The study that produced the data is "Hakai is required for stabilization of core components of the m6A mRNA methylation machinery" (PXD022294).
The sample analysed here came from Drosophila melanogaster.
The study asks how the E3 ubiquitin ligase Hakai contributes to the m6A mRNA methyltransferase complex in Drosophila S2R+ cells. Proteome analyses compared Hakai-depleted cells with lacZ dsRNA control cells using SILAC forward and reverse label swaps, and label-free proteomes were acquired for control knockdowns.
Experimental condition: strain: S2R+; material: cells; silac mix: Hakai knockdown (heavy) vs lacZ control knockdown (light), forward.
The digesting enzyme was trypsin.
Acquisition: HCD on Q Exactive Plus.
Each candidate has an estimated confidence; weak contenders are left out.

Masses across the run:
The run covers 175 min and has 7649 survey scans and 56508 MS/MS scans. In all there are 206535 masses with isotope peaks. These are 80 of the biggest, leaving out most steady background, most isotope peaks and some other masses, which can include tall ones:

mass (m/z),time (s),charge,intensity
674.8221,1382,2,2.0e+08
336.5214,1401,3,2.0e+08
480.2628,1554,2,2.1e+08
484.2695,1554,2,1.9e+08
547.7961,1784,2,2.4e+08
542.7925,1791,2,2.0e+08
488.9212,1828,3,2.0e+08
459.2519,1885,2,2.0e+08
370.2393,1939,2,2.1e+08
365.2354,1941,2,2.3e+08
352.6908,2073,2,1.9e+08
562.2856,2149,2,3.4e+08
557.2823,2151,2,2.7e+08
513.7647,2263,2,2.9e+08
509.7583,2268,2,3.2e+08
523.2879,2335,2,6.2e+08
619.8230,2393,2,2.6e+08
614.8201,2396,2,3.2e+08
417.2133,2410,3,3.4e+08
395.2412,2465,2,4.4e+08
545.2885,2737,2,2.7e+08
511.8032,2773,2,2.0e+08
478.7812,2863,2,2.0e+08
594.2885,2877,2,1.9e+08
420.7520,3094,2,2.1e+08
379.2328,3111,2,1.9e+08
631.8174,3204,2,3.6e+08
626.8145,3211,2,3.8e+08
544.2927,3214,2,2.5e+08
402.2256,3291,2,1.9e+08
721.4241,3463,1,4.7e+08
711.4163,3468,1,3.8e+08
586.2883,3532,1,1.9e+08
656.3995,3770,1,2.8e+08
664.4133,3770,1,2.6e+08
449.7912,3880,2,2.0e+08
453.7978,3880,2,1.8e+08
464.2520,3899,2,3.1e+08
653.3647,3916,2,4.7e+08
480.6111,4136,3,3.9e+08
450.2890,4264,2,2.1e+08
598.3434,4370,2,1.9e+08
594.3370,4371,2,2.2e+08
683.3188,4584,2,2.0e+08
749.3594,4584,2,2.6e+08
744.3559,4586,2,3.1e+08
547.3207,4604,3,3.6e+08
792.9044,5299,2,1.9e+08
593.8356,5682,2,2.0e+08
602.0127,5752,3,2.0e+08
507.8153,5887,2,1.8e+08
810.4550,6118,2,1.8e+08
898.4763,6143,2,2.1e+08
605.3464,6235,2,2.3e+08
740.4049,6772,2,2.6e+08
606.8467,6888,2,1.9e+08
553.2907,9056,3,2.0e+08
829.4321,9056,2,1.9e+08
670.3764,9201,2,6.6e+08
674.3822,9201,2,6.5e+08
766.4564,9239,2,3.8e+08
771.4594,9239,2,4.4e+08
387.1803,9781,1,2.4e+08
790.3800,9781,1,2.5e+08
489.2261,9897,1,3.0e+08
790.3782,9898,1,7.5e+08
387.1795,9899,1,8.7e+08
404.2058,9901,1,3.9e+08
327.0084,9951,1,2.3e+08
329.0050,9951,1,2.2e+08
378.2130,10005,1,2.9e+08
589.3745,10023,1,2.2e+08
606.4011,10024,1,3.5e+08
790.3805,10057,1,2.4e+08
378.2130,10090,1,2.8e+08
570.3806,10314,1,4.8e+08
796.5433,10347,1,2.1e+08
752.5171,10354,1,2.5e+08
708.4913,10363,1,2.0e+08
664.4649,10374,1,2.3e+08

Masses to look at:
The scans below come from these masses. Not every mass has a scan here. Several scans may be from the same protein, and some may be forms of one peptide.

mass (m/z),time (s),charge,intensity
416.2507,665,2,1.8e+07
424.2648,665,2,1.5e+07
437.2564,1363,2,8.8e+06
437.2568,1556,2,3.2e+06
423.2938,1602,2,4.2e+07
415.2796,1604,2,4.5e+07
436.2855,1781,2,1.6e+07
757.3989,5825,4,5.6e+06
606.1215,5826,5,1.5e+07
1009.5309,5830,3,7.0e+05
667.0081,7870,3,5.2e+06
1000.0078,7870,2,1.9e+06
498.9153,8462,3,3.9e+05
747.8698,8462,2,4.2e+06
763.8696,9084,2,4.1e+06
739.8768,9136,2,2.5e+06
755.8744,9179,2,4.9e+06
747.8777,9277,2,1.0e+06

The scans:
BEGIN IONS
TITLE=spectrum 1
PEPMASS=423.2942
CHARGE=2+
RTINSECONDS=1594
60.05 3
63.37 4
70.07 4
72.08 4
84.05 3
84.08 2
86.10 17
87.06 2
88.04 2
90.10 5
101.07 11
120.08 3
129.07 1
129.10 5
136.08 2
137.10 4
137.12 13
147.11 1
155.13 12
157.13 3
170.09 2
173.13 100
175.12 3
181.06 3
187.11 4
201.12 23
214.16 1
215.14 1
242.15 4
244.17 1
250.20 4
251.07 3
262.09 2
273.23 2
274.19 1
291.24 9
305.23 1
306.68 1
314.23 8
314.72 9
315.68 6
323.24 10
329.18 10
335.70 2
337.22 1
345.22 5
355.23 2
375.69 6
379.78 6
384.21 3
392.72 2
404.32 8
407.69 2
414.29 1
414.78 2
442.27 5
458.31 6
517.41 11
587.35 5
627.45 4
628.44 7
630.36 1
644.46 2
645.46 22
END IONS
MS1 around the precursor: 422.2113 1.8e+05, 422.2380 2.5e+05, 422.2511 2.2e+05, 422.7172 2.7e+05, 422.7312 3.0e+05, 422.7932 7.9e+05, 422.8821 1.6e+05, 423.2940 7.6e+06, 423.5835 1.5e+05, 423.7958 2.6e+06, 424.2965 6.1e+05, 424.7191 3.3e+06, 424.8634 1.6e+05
Peak identities: y1 +K[Label:13C(6)15N(2)] at 155.13, y2 +K[Label:13C(6)15N(2)] at 291.24, y3 +I at 404.32, y4 +I at 517.41, y5 +Q at 645.46, y5^2 at 323.24, y6^2 +I at 379.78, b2 +SI at 201.12, b3 +Q at 329.18, b4 +I at 442.27, y1-18 at 137.12, y2-18 at 273.23, y5-17 at 628.44, y5-17^2 at 314.72, a1 at 60.05, a2 at 173.13, precursor-18^2 at 414.29, precursor-17^2 at 414.78, int. IQ-28 at 214.16, int. IQ at 242.15, int. IK[Label:13C(6)15N(2)] at 250.20, int. IQI at 355.23, Q-17 immonium at 84.05, L/I immonium at 86.10, Q immonium at 101.07
Best match: SIQIIK[Label:13C(6)15N(2)]K[Label:13C(6)15N(2)]
Reliability: confident, 99%
Source protein: T-complex protein 1 subunit beta (CCT2, Q9W392)

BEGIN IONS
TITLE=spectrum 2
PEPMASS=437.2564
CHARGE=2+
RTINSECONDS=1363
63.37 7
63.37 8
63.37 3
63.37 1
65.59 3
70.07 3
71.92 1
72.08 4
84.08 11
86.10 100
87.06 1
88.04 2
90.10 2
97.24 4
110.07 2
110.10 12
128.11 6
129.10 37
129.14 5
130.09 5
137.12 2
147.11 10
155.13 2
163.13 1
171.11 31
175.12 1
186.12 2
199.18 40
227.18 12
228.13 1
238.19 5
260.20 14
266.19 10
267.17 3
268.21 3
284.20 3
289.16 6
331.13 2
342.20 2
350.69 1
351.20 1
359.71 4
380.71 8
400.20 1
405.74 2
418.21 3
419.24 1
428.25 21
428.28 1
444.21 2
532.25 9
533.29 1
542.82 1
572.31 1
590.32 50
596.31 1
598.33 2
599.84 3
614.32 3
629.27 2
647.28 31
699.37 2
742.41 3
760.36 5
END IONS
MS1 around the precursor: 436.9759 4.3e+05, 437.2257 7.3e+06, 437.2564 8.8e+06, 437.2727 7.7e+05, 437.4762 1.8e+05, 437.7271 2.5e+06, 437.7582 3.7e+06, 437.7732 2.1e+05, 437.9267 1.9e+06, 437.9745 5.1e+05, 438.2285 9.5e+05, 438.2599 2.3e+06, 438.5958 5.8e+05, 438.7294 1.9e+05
Peak identities: y1 +K at 147.11, y2 +L at 260.20, y5 +SGE at 533.29, y6 +G at 590.32, y7^2 +K at 359.71, b2 +[Acetyl]-LK at 284.20, b4 +GS at 428.25, b6 +GE at 614.32, y1-18 at 129.10, y1-17 at 130.09, y6-18 at 572.31, y7-17^2 at 351.20, b2-18 at 266.19, b2-17 at 267.17, b6-18 at 596.31, a1 at 128.11, int. KG at 186.12, int. GSGE at 331.13, K-17 immonium at 84.08, L/I immonium at 86.10
Best match: [Acetyl]-LKGSGELK
Reliability: fairly confident, 90%
Source protein: T-complex protein 1 subunit beta (CCT2, Q9W392)

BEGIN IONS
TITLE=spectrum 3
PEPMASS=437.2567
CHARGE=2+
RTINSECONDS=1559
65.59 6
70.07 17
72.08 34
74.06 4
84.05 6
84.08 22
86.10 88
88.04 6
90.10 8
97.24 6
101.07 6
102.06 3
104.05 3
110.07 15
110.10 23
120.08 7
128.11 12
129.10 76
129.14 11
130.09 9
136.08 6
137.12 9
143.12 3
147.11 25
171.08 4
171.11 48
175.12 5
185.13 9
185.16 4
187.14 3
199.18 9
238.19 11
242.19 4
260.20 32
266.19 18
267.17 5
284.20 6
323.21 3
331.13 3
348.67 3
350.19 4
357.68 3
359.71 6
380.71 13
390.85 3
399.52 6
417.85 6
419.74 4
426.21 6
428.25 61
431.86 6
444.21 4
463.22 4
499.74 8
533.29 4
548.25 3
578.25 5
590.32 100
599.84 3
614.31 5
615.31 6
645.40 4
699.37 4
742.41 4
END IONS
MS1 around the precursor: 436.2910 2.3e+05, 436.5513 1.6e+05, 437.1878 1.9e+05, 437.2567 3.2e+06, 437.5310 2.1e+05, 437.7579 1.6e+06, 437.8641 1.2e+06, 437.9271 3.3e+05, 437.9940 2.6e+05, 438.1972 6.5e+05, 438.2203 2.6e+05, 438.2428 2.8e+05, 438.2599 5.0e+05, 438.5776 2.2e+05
Same precursor as scan 2, but 3 min later. Shared peaks include that scan's b2, b4, b6, y1, y2, y5, y6 and y7^2.
Peak identities: y1 +K at 147.11, y2 +L at 260.20, y5 +SGE at 533.29, y6 +G at 590.32, y7^2 +K at 359.71, b2 +[Acetyl]-LK at 284.20, b4 +GS at 428.25, b6 +GE at 614.31, y1-18 at 129.10, y1-17 at 130.09, y2-18 at 242.19, b2-18 at 266.19, b2-17 at 267.17, b3-18 at 323.21, a1 at 128.11, int. GSGE at 331.13, E-18 immonium at 84.05, K-17 immonium at 84.08, L/I immonium at 86.10, E immonium at 102.06
Best match: [Acetyl]-LKGSGELK
Reliability: fairly confident, 85%
Runners-up: other [doubtful, 15%]
Source protein: T-complex protein 1 subunit beta (CCT2, Q9W392)

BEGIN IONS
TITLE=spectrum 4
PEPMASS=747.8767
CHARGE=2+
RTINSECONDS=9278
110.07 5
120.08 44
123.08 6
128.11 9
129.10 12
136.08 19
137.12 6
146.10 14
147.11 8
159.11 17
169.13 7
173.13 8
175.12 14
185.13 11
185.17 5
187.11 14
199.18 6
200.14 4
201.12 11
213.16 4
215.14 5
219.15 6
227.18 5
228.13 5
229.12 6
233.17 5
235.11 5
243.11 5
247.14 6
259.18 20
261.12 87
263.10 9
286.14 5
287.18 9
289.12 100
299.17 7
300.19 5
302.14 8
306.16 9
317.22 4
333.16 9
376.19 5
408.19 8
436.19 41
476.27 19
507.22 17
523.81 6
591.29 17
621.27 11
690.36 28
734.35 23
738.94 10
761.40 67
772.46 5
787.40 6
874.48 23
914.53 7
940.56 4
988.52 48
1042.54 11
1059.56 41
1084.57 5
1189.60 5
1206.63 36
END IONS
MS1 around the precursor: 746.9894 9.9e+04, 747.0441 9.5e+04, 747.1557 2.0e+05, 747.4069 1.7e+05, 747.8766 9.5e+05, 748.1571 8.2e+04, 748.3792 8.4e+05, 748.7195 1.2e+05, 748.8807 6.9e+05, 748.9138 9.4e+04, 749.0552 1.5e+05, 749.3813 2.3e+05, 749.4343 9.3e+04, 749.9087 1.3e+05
Peak identities: y1 +R at 175.12, y2 +M at 306.16, y4 +AV at 476.27, y5 +D at 591.29, y6 +V at 690.36, y7 +A at 761.40, y8 +L at 874.48, y9 +N at 988.52, y10 +A at 1059.56, y11 +F at 1206.63, b2 +[Delta:H(2)C(2)]-DF at 289.12, b3 +F at 436.19, b4 +A at 507.22, b5 +N at 621.27, b6 +L at 734.35, y10-17 at 1042.54, a2 at 261.12, a3 at 408.19, int. LA at 185.13, int. NL-28 at 200.14, int. NL at 228.13, int. AVD at 286.14, int. ANL at 299.17, int. FAN at 333.16, F immonium at 120.08
Best match: [Delta:H(2)C(2)]-DFFANLAVDAVMR
Reliability: fairly confident, 90%
Source protein: T-complex protein 1 subunit beta (CCT2, Q9W392)

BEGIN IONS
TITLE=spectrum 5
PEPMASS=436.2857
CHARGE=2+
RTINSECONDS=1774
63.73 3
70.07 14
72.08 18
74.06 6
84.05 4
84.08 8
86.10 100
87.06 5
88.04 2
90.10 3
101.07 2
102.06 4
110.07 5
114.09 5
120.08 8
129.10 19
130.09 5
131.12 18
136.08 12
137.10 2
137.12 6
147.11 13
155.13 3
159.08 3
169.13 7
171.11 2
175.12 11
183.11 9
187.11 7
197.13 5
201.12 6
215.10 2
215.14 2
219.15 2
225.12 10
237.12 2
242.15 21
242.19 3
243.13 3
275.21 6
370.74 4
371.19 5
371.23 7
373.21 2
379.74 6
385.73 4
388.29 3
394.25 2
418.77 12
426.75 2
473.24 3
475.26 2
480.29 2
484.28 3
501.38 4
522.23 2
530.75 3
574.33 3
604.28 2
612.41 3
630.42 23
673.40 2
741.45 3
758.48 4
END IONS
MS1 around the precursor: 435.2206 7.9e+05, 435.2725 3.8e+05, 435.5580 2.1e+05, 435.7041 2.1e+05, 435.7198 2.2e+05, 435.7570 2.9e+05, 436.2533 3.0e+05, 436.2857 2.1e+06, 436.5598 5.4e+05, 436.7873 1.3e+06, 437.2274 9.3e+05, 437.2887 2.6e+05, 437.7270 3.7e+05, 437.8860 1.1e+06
Peak identities: y1 +K at 147.11, y2 +K at 275.21, y3 +L at 388.29, y4 +L at 501.38, y5 +E at 630.42, y6 +Q at 758.48, y6^2 at 379.74, b2 +LQ at 242.15, b3 +E at 371.19, b4 +L at 484.28, y1-18 at 129.10, y1-17 at 130.09, y5-18 at 612.41, y6-17 at 741.45, y6-18^2 at 370.74, y6-17^2 at 371.23, b2-17 at 225.12, int. EL-28 at 215.14, int. LK at 242.19, int. EL at 243.13, E-18 immonium at 84.05, K-17 immonium at 84.08, L/I immonium at 86.10, Q immonium at 101.07, E immonium at 102.06
Best match: LQELLKK
Reliability: fairly confident, 90%
Source protein: Dolichyl-diphosphooligosaccharide--protein glycosyltransferase subunit 2 (OstDelta, Q7K110)

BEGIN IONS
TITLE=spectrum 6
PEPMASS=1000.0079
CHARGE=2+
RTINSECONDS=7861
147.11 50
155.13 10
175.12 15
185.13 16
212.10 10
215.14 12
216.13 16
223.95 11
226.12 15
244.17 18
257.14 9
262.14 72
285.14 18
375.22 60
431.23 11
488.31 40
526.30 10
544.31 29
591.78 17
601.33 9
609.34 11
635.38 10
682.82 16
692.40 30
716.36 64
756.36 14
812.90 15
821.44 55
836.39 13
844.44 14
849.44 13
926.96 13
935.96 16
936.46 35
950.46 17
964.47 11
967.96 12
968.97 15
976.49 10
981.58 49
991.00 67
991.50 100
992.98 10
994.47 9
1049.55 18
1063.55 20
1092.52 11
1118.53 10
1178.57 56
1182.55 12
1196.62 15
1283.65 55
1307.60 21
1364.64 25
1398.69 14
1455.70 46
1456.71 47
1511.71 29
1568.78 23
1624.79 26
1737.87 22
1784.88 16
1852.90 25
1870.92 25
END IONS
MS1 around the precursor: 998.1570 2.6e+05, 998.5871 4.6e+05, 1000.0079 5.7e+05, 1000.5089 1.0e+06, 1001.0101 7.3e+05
Peak identities: y1 +K at 147.11, y2 +D at 262.14, y3 +L at 375.22, y4 +L at 488.31, y5 +F at 635.38, y6 +G at 692.40, y7 +E at 821.44, y8 +D at 936.46, y9 +L at 1049.55, y10 +F at 1196.62, y11 +S at 1283.65, y12 +D at 1398.69, y13 +G at 1455.70, y14 +L at 1568.78, y18 at 1870.92, y18^2 at 935.96, b2 +KS at 216.13, b5 +GGT at 431.23, b6 +L at 544.31, b7 +G at 601.33, b8 +D at 716.36, b10 +SF at 950.46, b11 +L at 1063.55, b12 +D at 1178.57, b13 +E at 1307.60, b14 +G at 1364.64, b14^2 at 682.82, b15 +F at 1511.71, b15^2 at 756.36, b16 +L at 1624.79, b16^2 at 812.90, b17 +L at 1737.87, b18 +D at 1852.90, b18^2 at 926.96, b6-18 at 526.30, precursor-18^2 at 991.00, precursor-17^2 at 991.50, int. TL at 215.14, y13 iso1 at 1456.71
Best match: KSGGTLGDSFLDEGFLLDK
Reliability: confident, 99%
Source protein: T-complex protein 1 subunit beta (CCT2, Q9W392)

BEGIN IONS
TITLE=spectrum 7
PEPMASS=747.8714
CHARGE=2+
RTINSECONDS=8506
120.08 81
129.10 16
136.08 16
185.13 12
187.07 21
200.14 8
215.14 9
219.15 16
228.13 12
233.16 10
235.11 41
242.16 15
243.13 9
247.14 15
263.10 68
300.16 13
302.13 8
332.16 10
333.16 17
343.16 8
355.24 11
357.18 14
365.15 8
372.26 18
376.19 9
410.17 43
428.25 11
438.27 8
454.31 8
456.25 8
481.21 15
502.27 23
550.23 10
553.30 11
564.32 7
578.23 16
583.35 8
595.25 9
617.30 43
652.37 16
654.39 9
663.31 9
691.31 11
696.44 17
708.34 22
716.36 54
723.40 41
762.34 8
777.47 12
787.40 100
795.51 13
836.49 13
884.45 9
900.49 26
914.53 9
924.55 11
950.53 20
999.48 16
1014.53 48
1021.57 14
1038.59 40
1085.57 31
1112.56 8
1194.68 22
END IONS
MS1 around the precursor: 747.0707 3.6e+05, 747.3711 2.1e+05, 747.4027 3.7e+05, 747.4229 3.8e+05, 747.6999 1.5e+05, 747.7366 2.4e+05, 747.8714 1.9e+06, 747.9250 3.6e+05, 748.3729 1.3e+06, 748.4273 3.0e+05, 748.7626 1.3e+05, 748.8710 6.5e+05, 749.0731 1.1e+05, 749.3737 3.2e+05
Peak identities: y1 +R[Label:13C(6)15N(4)] at 185.13, y2 +M[Oxidation] at 332.16, y4 +AV at 502.27, y5 +D at 617.30, y6 +V at 716.36, y7 +A at 787.40, y8 +L at 900.49, y9 +N at 1014.53, y10 +A at 1085.57, b2 +DF at 263.10, b3 +F at 410.17, b4 +A at 481.21, b5 +N at 595.25, b6 +L at 708.34, y4-64 at 438.27, y5-64 at 553.30, y6-64 at 652.37, y7-64 at 723.40, y8-64 at 836.49, y9-64 at 950.53, y10-64 at 1021.57, b5-17 at 578.23, b6-17 at 691.31, b7-17 at 762.34, a2 at 235.11, int. DA at 187.07, int. NL-28 at 200.14, int. NL at 228.13, int. FAN at 333.16, int. AVDA at 357.18, F immonium at 120.08
Best match: DFFANLAVDAVM[Oxidation]R[Label:13C(6)15N(4)]
Reliability: confident, 99%
Source protein: T-complex protein 1 subunit beta (CCT2, Q9W392)

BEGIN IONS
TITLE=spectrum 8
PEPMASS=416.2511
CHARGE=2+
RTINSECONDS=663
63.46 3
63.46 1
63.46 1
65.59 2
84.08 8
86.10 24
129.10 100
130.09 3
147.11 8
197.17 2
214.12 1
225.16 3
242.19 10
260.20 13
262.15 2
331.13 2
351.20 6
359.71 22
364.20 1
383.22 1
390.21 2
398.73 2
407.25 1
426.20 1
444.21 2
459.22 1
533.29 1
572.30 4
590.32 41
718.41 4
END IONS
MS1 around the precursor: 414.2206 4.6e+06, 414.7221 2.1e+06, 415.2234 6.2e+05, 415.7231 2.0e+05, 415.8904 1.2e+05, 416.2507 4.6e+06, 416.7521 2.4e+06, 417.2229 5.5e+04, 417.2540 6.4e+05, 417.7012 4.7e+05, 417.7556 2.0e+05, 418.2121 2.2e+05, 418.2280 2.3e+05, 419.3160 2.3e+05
Against scan 2, the neutral mass is about 42.01 Da lighter. Shared peaks include that scan's y1, y2, y5, y6 and y7^2. Moved by the same mass: that scan's b2 to 242.19, b6 to 572.30.
Peak identities: y1 +K at 147.11, y2 +L at 260.20, y5 +SGE at 533.29, y6 +G at 590.32, y7 +K at 718.41, y7^2 at 359.71, b2 +LK at 242.19, b6 at 572.30, y1-18 at 129.10, y1-17 at 130.09, y7-17^2 at 351.20, b2-17 at 225.16, precursor-18^2 at 407.25, int. GSGE at 331.13, K-17 immonium at 84.08, L/I immonium at 86.10
Best match: LKGSGELK
Reliability: fairly confident, 90%
Source protein: T-complex protein 1 subunit beta (CCT2, Q9W392)

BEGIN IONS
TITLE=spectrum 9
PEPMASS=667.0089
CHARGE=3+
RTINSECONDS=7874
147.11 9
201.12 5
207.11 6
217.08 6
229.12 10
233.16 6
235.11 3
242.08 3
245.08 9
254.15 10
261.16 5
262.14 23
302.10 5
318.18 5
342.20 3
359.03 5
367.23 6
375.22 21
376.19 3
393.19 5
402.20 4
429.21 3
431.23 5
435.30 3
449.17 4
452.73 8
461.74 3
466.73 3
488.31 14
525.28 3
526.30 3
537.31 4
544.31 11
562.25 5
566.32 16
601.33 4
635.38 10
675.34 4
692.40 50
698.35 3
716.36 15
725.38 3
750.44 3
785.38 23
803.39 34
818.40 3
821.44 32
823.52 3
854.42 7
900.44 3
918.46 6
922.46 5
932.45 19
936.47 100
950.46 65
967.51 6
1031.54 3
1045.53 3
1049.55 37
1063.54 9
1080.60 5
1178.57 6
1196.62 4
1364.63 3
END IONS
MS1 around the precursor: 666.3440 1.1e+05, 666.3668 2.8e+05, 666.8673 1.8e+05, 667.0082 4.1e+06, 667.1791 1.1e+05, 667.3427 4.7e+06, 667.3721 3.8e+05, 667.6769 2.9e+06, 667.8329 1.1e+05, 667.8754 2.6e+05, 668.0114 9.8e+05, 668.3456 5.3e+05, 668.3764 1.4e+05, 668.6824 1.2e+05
Same neutral mass as scan 6, at another charge and at about the same time. The peaks in common include that scan's y3, y4, y5, y6, y7, y8, y9 and y10.
Peak identities: y1 +K at 147.11, y2 +D at 262.14, y3 +L at 375.22, y4 +L at 488.31, y5 +F at 635.38, y6 +G at 692.40, y7 +E at 821.44, y8 +D at 936.47, y9 +L at 1049.55, y9^2 at 525.28, y10 +F at 1196.62, b5 at 431.23, b6 +L at 544.31, b7 +G at 601.33, b8 +D at 716.36, b9 +S at 803.39, b9^2 at 402.20, b10 +F at 950.46, b11 +L at 1063.54, b12 +D at 1178.57, b14 +EG at 1364.63, y8-18 at 918.46, y9-18 at 1031.54, b5-18^2 at 207.11, b6-18 at 526.30, b8-18 at 698.35, b9-18 at 785.38, b9-18^2 at 393.19, b10-18 at 932.45, b10-18^2 at 466.73, b11-18 at 1045.53, a10 at 922.46, int. LD-28 at 201.12, int. DE-28 at 217.08, int. LD at 229.12, int. FL-28 at 233.16, int. SF at 235.11, int. DE at 245.08, int. FL at 261.16, int. DEG at 302.10, int. GFL at 318.18, int. LLD at 342.20, int. FLD at 376.19, int. DEGF at 449.17
Best match: KSGGTLGDSFLDEGFLLDK
Reliability: confident, 99%
Source protein: T-complex protein 1 subunit beta (CCT2, Q9W392)

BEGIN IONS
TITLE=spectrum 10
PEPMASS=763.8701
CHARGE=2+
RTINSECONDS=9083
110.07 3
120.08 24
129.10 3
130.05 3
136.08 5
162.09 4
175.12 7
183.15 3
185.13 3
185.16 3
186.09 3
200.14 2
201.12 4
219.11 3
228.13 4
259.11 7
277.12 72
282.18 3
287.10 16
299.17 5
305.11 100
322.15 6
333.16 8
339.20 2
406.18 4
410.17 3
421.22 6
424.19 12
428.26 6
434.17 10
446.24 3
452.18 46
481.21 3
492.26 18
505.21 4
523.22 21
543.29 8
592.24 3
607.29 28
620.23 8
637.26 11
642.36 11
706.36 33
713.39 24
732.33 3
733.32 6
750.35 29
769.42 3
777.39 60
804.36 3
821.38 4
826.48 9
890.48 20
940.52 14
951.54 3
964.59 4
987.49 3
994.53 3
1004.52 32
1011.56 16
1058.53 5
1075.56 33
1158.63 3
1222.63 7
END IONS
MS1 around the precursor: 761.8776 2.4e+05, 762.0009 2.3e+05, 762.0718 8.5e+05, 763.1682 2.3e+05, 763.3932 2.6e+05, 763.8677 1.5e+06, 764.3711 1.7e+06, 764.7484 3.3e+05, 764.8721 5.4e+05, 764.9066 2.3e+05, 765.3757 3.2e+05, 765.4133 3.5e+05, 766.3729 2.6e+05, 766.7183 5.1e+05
Peak identities: y1 +R at 175.12, y2 +M[Oxidation] at 322.15, y3 +V at 421.22, y4 +A at 492.26, y5 +D at 607.29, y6 +V at 706.36, y7 +A at 777.39, y8 +L at 890.48, y9 +N at 1004.52, y10 +A at 1075.56, y11 +F at 1222.63, b2 +[Acetyl]-DF at 305.11, b3 +F at 452.18, b4 +A at 523.22, b5 +N at 637.26, b6 +L at 750.35, b7 +A at 821.38, y4-64 at 428.26, y5-64 at 543.29, y6-64 at 642.36, y7-64 at 713.39, y8-64 at 826.48, y9-64 at 940.52, y9-17 at 987.49, y10-64 at 1011.56, y10-17 at 1058.53, y11-64 at 1158.63, b2-18 at 287.10, b3-18 at 434.17, b4-18 at 505.21, b5-17 at 620.23, b6-18 at 732.33, b6-17 at 733.32, b7-17 at 804.36, a1 at 130.05, a2 at 277.12, a3 at 424.19, int. LA at 185.13, int. AN at 186.09, int. NL-28 at 200.14, int. FA at 219.11, int. NL at 228.13, int. ANL at 299.17, int. FAN at 333.16, int. FANL at 446.24, F immonium at 120.08
Best match: [Acetyl]-DFFANLAVDAVM[Oxidation]R
Reliability: tentative, 45%
Runners-up: other [tentative, 55%]
Source protein: T-complex protein 1 subunit beta (CCT2, Q9W392), if the peptide is right

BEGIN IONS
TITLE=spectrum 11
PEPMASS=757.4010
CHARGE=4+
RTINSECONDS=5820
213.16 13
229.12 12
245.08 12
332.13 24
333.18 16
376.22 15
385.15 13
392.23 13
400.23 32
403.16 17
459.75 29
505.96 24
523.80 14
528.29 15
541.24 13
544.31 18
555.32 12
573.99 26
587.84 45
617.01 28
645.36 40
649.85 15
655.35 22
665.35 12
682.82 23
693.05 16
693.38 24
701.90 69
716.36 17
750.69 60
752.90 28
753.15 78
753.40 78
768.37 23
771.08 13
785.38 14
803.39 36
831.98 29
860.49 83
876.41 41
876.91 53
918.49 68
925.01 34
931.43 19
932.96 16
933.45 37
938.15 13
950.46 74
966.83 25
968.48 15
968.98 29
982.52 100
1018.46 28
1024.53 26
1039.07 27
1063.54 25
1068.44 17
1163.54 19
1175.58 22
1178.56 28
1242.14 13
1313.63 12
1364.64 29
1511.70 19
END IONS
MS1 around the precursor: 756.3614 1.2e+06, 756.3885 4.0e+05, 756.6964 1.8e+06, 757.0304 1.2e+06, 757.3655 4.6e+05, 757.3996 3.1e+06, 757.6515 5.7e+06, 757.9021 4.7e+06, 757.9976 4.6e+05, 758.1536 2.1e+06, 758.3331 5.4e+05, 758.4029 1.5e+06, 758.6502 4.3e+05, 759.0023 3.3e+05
Compared with scan 9, the neutral mass is about 1027.57 Da heavier. Recurring here: scan 9's b6, b8, b9, b10, b11, b12 and b14. Shifted by that mass, divided by the ion's charge: that scan's y9^2 to 1039.07 (y18^2 here).
Peak identities: y3 +PQR at 400.23, y4 +Q at 528.29, y5 +H at 665.35, y5^2 at 333.18, y8 +PGV at 918.49, y8^2 at 459.75, y9^2 +K at 523.80, y10^2 +K at 587.84, y10^3 at 392.23, y11^2 +D at 645.36, y12^2 +L at 701.90, y13^3 +L at 505.96, y14^2 +F at 831.98, y15^2 +G at 860.49, y15^3 at 573.99, y16^2 +E at 925.01, y16^3 at 617.01, y17^2 +D at 982.52, y17^3 at 655.35, y18^2 +L at 1039.07, y18^3 at 693.05, y20^3 +SF at 771.08, y22^2 +GD at 1242.14, y27^3 at 966.83, b6 at 544.31, b8 +GD at 716.36, b9 +S at 803.39, b10 +F at 950.46, b11 +L at 1063.54, b12 +D at 1178.56, b14 +EG at 1364.64, b14^2 at 682.82, b15 +F at 1511.70, y12-17^2 at 693.38, b9-18 at 785.38, precursor-18^4 at 752.90, precursor-17^4 at 753.15, int. LD at 229.12, int. DE at 245.08, precursor-17^4 iso1 at 753.40
Best match: KSGGTLGDSFLDEGFLLDKKPGVHQPQR
Reliability: confident, 99%
Source protein: T-complex protein 1 subunit beta (CCT2, Q9W392)

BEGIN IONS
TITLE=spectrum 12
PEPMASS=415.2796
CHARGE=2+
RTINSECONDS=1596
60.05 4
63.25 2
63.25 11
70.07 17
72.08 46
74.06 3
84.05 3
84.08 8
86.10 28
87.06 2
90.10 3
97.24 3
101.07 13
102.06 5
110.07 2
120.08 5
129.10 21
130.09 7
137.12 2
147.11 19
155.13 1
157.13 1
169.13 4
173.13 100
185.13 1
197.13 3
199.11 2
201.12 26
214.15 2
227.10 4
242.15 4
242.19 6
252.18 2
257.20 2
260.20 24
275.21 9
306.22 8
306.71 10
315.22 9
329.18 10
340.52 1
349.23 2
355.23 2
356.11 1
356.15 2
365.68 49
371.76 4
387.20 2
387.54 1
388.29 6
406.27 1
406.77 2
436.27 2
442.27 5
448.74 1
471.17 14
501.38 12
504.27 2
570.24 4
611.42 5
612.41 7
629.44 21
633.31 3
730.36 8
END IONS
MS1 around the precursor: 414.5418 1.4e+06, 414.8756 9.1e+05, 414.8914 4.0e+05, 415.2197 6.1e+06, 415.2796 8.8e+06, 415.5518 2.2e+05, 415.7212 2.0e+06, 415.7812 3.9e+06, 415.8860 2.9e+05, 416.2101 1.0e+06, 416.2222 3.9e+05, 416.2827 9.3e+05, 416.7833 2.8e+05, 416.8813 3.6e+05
Relative to scan 1, the neutral mass is about 16.03 Da lighter. Recurring here: that scan's b2, b3 and b4. Moved by the same mass, divided by the ion's charge: scan 1's y2 to 275.21, y3 to 388.29, y4 to 501.38, y5 to 629.44, y5^2 to 315.22.
Peak identities: y1 +K at 147.11, y2 +K at 275.21, y3 +I at 388.29, y4 +I at 501.38, y5 +Q at 629.44, y5^2 at 315.22, y6^2 +I at 371.76, b2 +SI at 201.12, b3 +Q at 329.18, b4 +I at 442.27, y1-18 at 129.10, y1-17 at 130.09, y2-18 at 257.20, y5-17 at 612.41, y5-17^2 at 306.71, a1 at 60.05, a2 at 173.13, precursor-18^2 at 406.27, precursor-17^2 at 406.77, int. IQ-28 at 214.15, int. IQ at 242.15, int. IK at 242.19, int. IQI at 355.23, Q-17 immonium at 84.05, K-17 immonium at 84.08, L/I immonium at 86.10, Q immonium at 101.07
Best match: SIQIIKK
Reliability: fairly confident, 95%
Source protein: T-complex protein 1 subunit beta (CCT2, Q9W392)
Probably mixed in: VPEEDLK/2 at m/z 415.22, with b2 at 197.13, y2 at 260.20, y4 at 504.27, b5 at 570.24, y5 at 633.31, y6 at 730.36

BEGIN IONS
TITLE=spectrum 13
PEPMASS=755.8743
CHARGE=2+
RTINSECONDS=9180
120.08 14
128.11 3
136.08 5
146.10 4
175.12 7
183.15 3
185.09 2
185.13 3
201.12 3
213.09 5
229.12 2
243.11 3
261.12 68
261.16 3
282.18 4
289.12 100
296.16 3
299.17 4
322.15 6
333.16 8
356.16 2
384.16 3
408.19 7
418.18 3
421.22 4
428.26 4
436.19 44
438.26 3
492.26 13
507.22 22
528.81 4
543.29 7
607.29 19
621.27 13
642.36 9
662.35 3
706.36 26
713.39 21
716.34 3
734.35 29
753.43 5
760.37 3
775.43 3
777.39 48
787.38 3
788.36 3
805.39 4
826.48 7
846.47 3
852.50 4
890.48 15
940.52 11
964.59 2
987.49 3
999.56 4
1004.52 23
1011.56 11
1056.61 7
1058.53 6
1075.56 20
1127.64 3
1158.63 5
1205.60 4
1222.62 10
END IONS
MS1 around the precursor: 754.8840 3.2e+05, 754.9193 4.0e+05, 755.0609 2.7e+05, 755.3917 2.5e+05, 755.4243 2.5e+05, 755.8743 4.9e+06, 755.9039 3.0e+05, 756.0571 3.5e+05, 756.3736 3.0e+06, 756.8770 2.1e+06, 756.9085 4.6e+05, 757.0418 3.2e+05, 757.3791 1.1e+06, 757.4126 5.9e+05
Relative to scan 4, this peptide measures about 16.00 Da heavier. The peaks in common include scan 4's b2, b3, b4, b5, b6 and y1. Moved by the same mass: that scan's y2 to 322.15, y4 to 492.26, y5 to 607.29, y6 to 706.36, y7 to 777.39.
Peak identities: y1 +R at 175.12, y2 +M[Oxidation] at 322.15, y3 +V at 421.22, y4 +A at 492.26, y5 +D at 607.29, y6 +V at 706.36, y7 +A at 777.39, y8 +L at 890.48, y9 +N at 1004.52, y10 +A at 1075.56, y11 +F at 1222.62, b2 +[Delta:H(2)C(2)]-DF at 289.12, b3 +F at 436.19, b4 +A at 507.22, b5 +N at 621.27, b6 +L at 734.35, b7 +A at 805.39, y4-64 at 428.26, y5-64 at 543.29, y6-64 at 642.36, y7-64 at 713.39, y7-17 at 760.37, y8-64 at 826.48, y9-64 at 940.52, y9-17 at 987.49, y10-64 at 1011.56, y10-17 at 1058.53, y11-64 at 1158.63, y11-17 at 1205.60, b3-18 at 418.18, b6-18 at 716.34, b7-18 at 787.38, b7-17 at 788.36, a2 at 261.12, a3 at 408.19, int. LA at 185.13, int. ANL at 299.17, int. FAN at 333.16, F immonium at 120.08
Best match: [Delta:H(2)C(2)]-DFFANLAVDAVM[Oxidation]R
Reliability: fairly confident, 85%
Runners-up: other [doubtful, 15%]
Source protein: T-complex protein 1 subunit beta (CCT2, Q9W392)

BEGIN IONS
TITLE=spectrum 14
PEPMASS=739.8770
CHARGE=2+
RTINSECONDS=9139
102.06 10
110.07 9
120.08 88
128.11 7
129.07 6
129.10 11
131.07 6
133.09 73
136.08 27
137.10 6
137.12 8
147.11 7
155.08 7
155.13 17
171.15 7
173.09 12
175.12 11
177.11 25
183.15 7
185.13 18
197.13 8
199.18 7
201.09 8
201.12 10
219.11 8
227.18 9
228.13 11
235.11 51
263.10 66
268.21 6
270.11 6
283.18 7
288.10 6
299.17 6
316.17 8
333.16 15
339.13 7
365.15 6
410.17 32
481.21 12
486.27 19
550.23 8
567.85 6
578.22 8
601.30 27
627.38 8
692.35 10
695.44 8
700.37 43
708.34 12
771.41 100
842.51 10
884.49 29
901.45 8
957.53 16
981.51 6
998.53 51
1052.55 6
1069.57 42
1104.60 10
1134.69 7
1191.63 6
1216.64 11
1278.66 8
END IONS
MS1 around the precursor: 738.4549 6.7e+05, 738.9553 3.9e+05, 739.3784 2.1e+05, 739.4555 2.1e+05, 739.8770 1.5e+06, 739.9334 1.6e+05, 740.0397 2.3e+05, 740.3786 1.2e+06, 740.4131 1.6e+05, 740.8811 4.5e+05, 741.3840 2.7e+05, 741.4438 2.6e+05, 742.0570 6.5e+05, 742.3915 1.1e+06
Compared with scan 7, the neutral mass is about 15.99 Da lighter. Shared peaks include scan 7's b2, b3, b4, b6 and y1. Shifted by that mass: scan 7's y2 to 316.17, y4 to 486.27, y5 to 601.30, y6 to 700.37, y7 to 771.41.
Peak identities: y1 +R[Label:13C(6)15N(4)] at 185.13, y2 +M at 316.17, y4 +AV at 486.27, y5 +D at 601.30, y6 +V at 700.37, y7 +A at 771.41, y8 +L at 884.49, y9 +N at 998.53, y10 +A at 1069.57, y11 +F at 1216.64, b2 +DF at 263.10, b3 +F at 410.17, b4 +A at 481.21, b6 +NL at 708.34, y9-17 at 981.51, y10-17 at 1052.55, b5-17 at 578.22, a2 at 235.11, int. FA at 219.11, int. NL at 228.13, int. ANL at 299.17, int. FAN at 333.16, F immonium at 120.08
Best match: DFFANLAVDAVMR[Label:13C(6)15N(4)]
Reliability: fairly confident, 90%
Source protein: T-complex protein 1 subunit beta (CCT2, Q9W392)

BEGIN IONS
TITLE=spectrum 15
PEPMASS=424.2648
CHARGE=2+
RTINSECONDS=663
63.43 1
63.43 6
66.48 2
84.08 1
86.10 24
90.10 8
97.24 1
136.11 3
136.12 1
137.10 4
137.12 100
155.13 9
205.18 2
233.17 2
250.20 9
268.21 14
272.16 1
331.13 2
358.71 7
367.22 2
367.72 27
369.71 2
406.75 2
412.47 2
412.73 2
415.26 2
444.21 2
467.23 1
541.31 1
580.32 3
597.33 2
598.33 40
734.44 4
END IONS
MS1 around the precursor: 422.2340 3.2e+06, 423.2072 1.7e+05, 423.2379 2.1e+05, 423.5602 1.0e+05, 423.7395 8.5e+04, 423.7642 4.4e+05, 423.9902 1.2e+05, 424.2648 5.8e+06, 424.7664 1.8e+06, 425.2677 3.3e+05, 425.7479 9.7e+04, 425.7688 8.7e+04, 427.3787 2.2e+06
Peak identities: y1 +K[Label:13C(6)15N(2)] at 155.13, y2 +L at 268.21, y5 +SGE at 541.31, y6 +G at 598.33, y7 +K[Label:13C(6)15N(2)] at 734.44, y7^2 at 367.72, b2 +LK[Label:13C(6)15N(2)] at 250.20, b6 at 580.32, y1-18 at 137.12, b2-17 at 233.17, precursor-18^2 at 415.26, int. GSGE at 331.13, L/I immonium at 86.10
Best match: LK[Label:13C(6)15N(2)]GSGELK[Label:13C(6)15N(2)]
Reliability: confident, 99%
Source protein: T-complex protein 1 subunit beta (CCT2, Q9W392)

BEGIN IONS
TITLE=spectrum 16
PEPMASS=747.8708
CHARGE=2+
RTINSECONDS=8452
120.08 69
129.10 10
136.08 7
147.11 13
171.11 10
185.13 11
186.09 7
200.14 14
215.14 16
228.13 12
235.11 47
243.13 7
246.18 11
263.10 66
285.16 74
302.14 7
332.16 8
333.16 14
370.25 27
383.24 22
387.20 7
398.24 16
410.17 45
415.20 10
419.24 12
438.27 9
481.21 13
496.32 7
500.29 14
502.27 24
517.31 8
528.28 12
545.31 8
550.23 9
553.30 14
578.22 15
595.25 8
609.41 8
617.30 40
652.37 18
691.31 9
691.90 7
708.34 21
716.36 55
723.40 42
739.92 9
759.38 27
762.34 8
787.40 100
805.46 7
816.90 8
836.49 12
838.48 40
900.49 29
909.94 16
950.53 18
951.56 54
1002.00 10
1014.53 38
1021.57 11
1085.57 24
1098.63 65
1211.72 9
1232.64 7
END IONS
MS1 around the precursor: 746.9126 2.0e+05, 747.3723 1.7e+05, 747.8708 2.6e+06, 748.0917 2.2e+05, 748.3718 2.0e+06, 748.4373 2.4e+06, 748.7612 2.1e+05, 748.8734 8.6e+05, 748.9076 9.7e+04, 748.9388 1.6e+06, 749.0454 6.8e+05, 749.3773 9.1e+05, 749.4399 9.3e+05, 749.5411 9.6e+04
The same precursor as scan 7. Shared peaks include scan 7's y2, y4, y5, y6, y7, y8, y9 and y10.
Peak identities: y1 +R[Label:13C(6)15N(4)] at 185.13, y2 +M[Oxidation] at 332.16, y4 +AV at 502.27, y5 +D at 617.30, y6 +V at 716.36, y7 +A at 787.40, y8 +L at 900.49, y9 +N at 1014.53, y10 +A at 1085.57, y11 +F at 1232.64, b2 +DF at 263.10, b3 +F at 410.17, b4 +A at 481.21, b5 +N at 595.25, b6 +L at 708.34, y4-64 at 438.27, y5-64 at 553.30, y6-64 at 652.37, y7-64 at 723.40, y8-64 at 836.49, y9-64 at 950.53, y10-64 at 1021.57, b5-17 at 578.22, b6-17 at 691.31, b7-17 at 762.34, a2 at 235.11, int. AV at 171.11, int. AN at 186.09, int. NL-28 at 200.14, int. NL at 228.13, int. FAN at 333.16, int. NLAV at 398.24, F immonium at 120.08
Best match: DFFANLAVDAVM[Oxidation]R[Label:13C(6)15N(4)]
Reliability: confident, 99%
Source protein: T-complex protein 1 subunit beta (CCT2, Q9W392)

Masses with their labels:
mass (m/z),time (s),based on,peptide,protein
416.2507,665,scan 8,LKGSGELK,CCT2
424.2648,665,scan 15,LK[Label:13C(6)15N(2)]GSGELK[Label:13C(6)15N(2)],CCT2
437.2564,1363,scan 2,[Acetyl]-LKGSGELK,CCT2
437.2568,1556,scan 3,[Acetyl]-LKGSGELK,CCT2
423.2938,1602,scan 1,SIQIIK[Label:13C(6)15N(2)]K[Label:13C(6)15N(2)],CCT2
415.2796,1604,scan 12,SIQIIKK,CCT2
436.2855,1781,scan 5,LQELLKK,OstDelta
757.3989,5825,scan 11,KSGGTLGDSFLDEGFLLDKKPGVHQPQR,CCT2
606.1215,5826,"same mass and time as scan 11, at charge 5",KSGGTLGDSFLDEGFLLDKKPGVHQPQR,CCT2
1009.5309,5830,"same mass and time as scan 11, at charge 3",KSGGTLGDSFLDEGFLLDKKPGVHQPQR,CCT2
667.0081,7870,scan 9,KSGGTLGDSFLDEGFLLDK,CCT2
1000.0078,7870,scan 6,KSGGTLGDSFLDEGFLLDK,CCT2
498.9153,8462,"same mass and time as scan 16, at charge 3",DFFANLAVDAVM[Oxidation]R[Label:13C(6)15N(4)],CCT2
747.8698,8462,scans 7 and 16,DFFANLAVDAVM[Oxidation]R[Label:13C(6)15N(4)],CCT2
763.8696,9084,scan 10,[Acetyl]-DFFANLAVDAVM[Oxidation]R (only a guess),"CCT2, if the peptide is right"
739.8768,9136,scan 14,DFFANLAVDAVMR[Label:13C(6)15N(4)],CCT2
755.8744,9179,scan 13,[Delta:H(2)C(2)]-DFFANLAVDAVM[Oxidation]R,CCT2
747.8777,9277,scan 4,[Delta:H(2)C(2)]-DFFANLAVDAVMR,CCT2

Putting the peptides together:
- Scans 1, 2, 3, 4, 6, 7, 8, 9, 11, 12, 13, 14, 15 and 16: 5 peptides of T-complex protein 1 subunit beta (CCT2, Q9W392). These scans cover residues 177-231 of its 535 residues. Scan 10 may belong here too.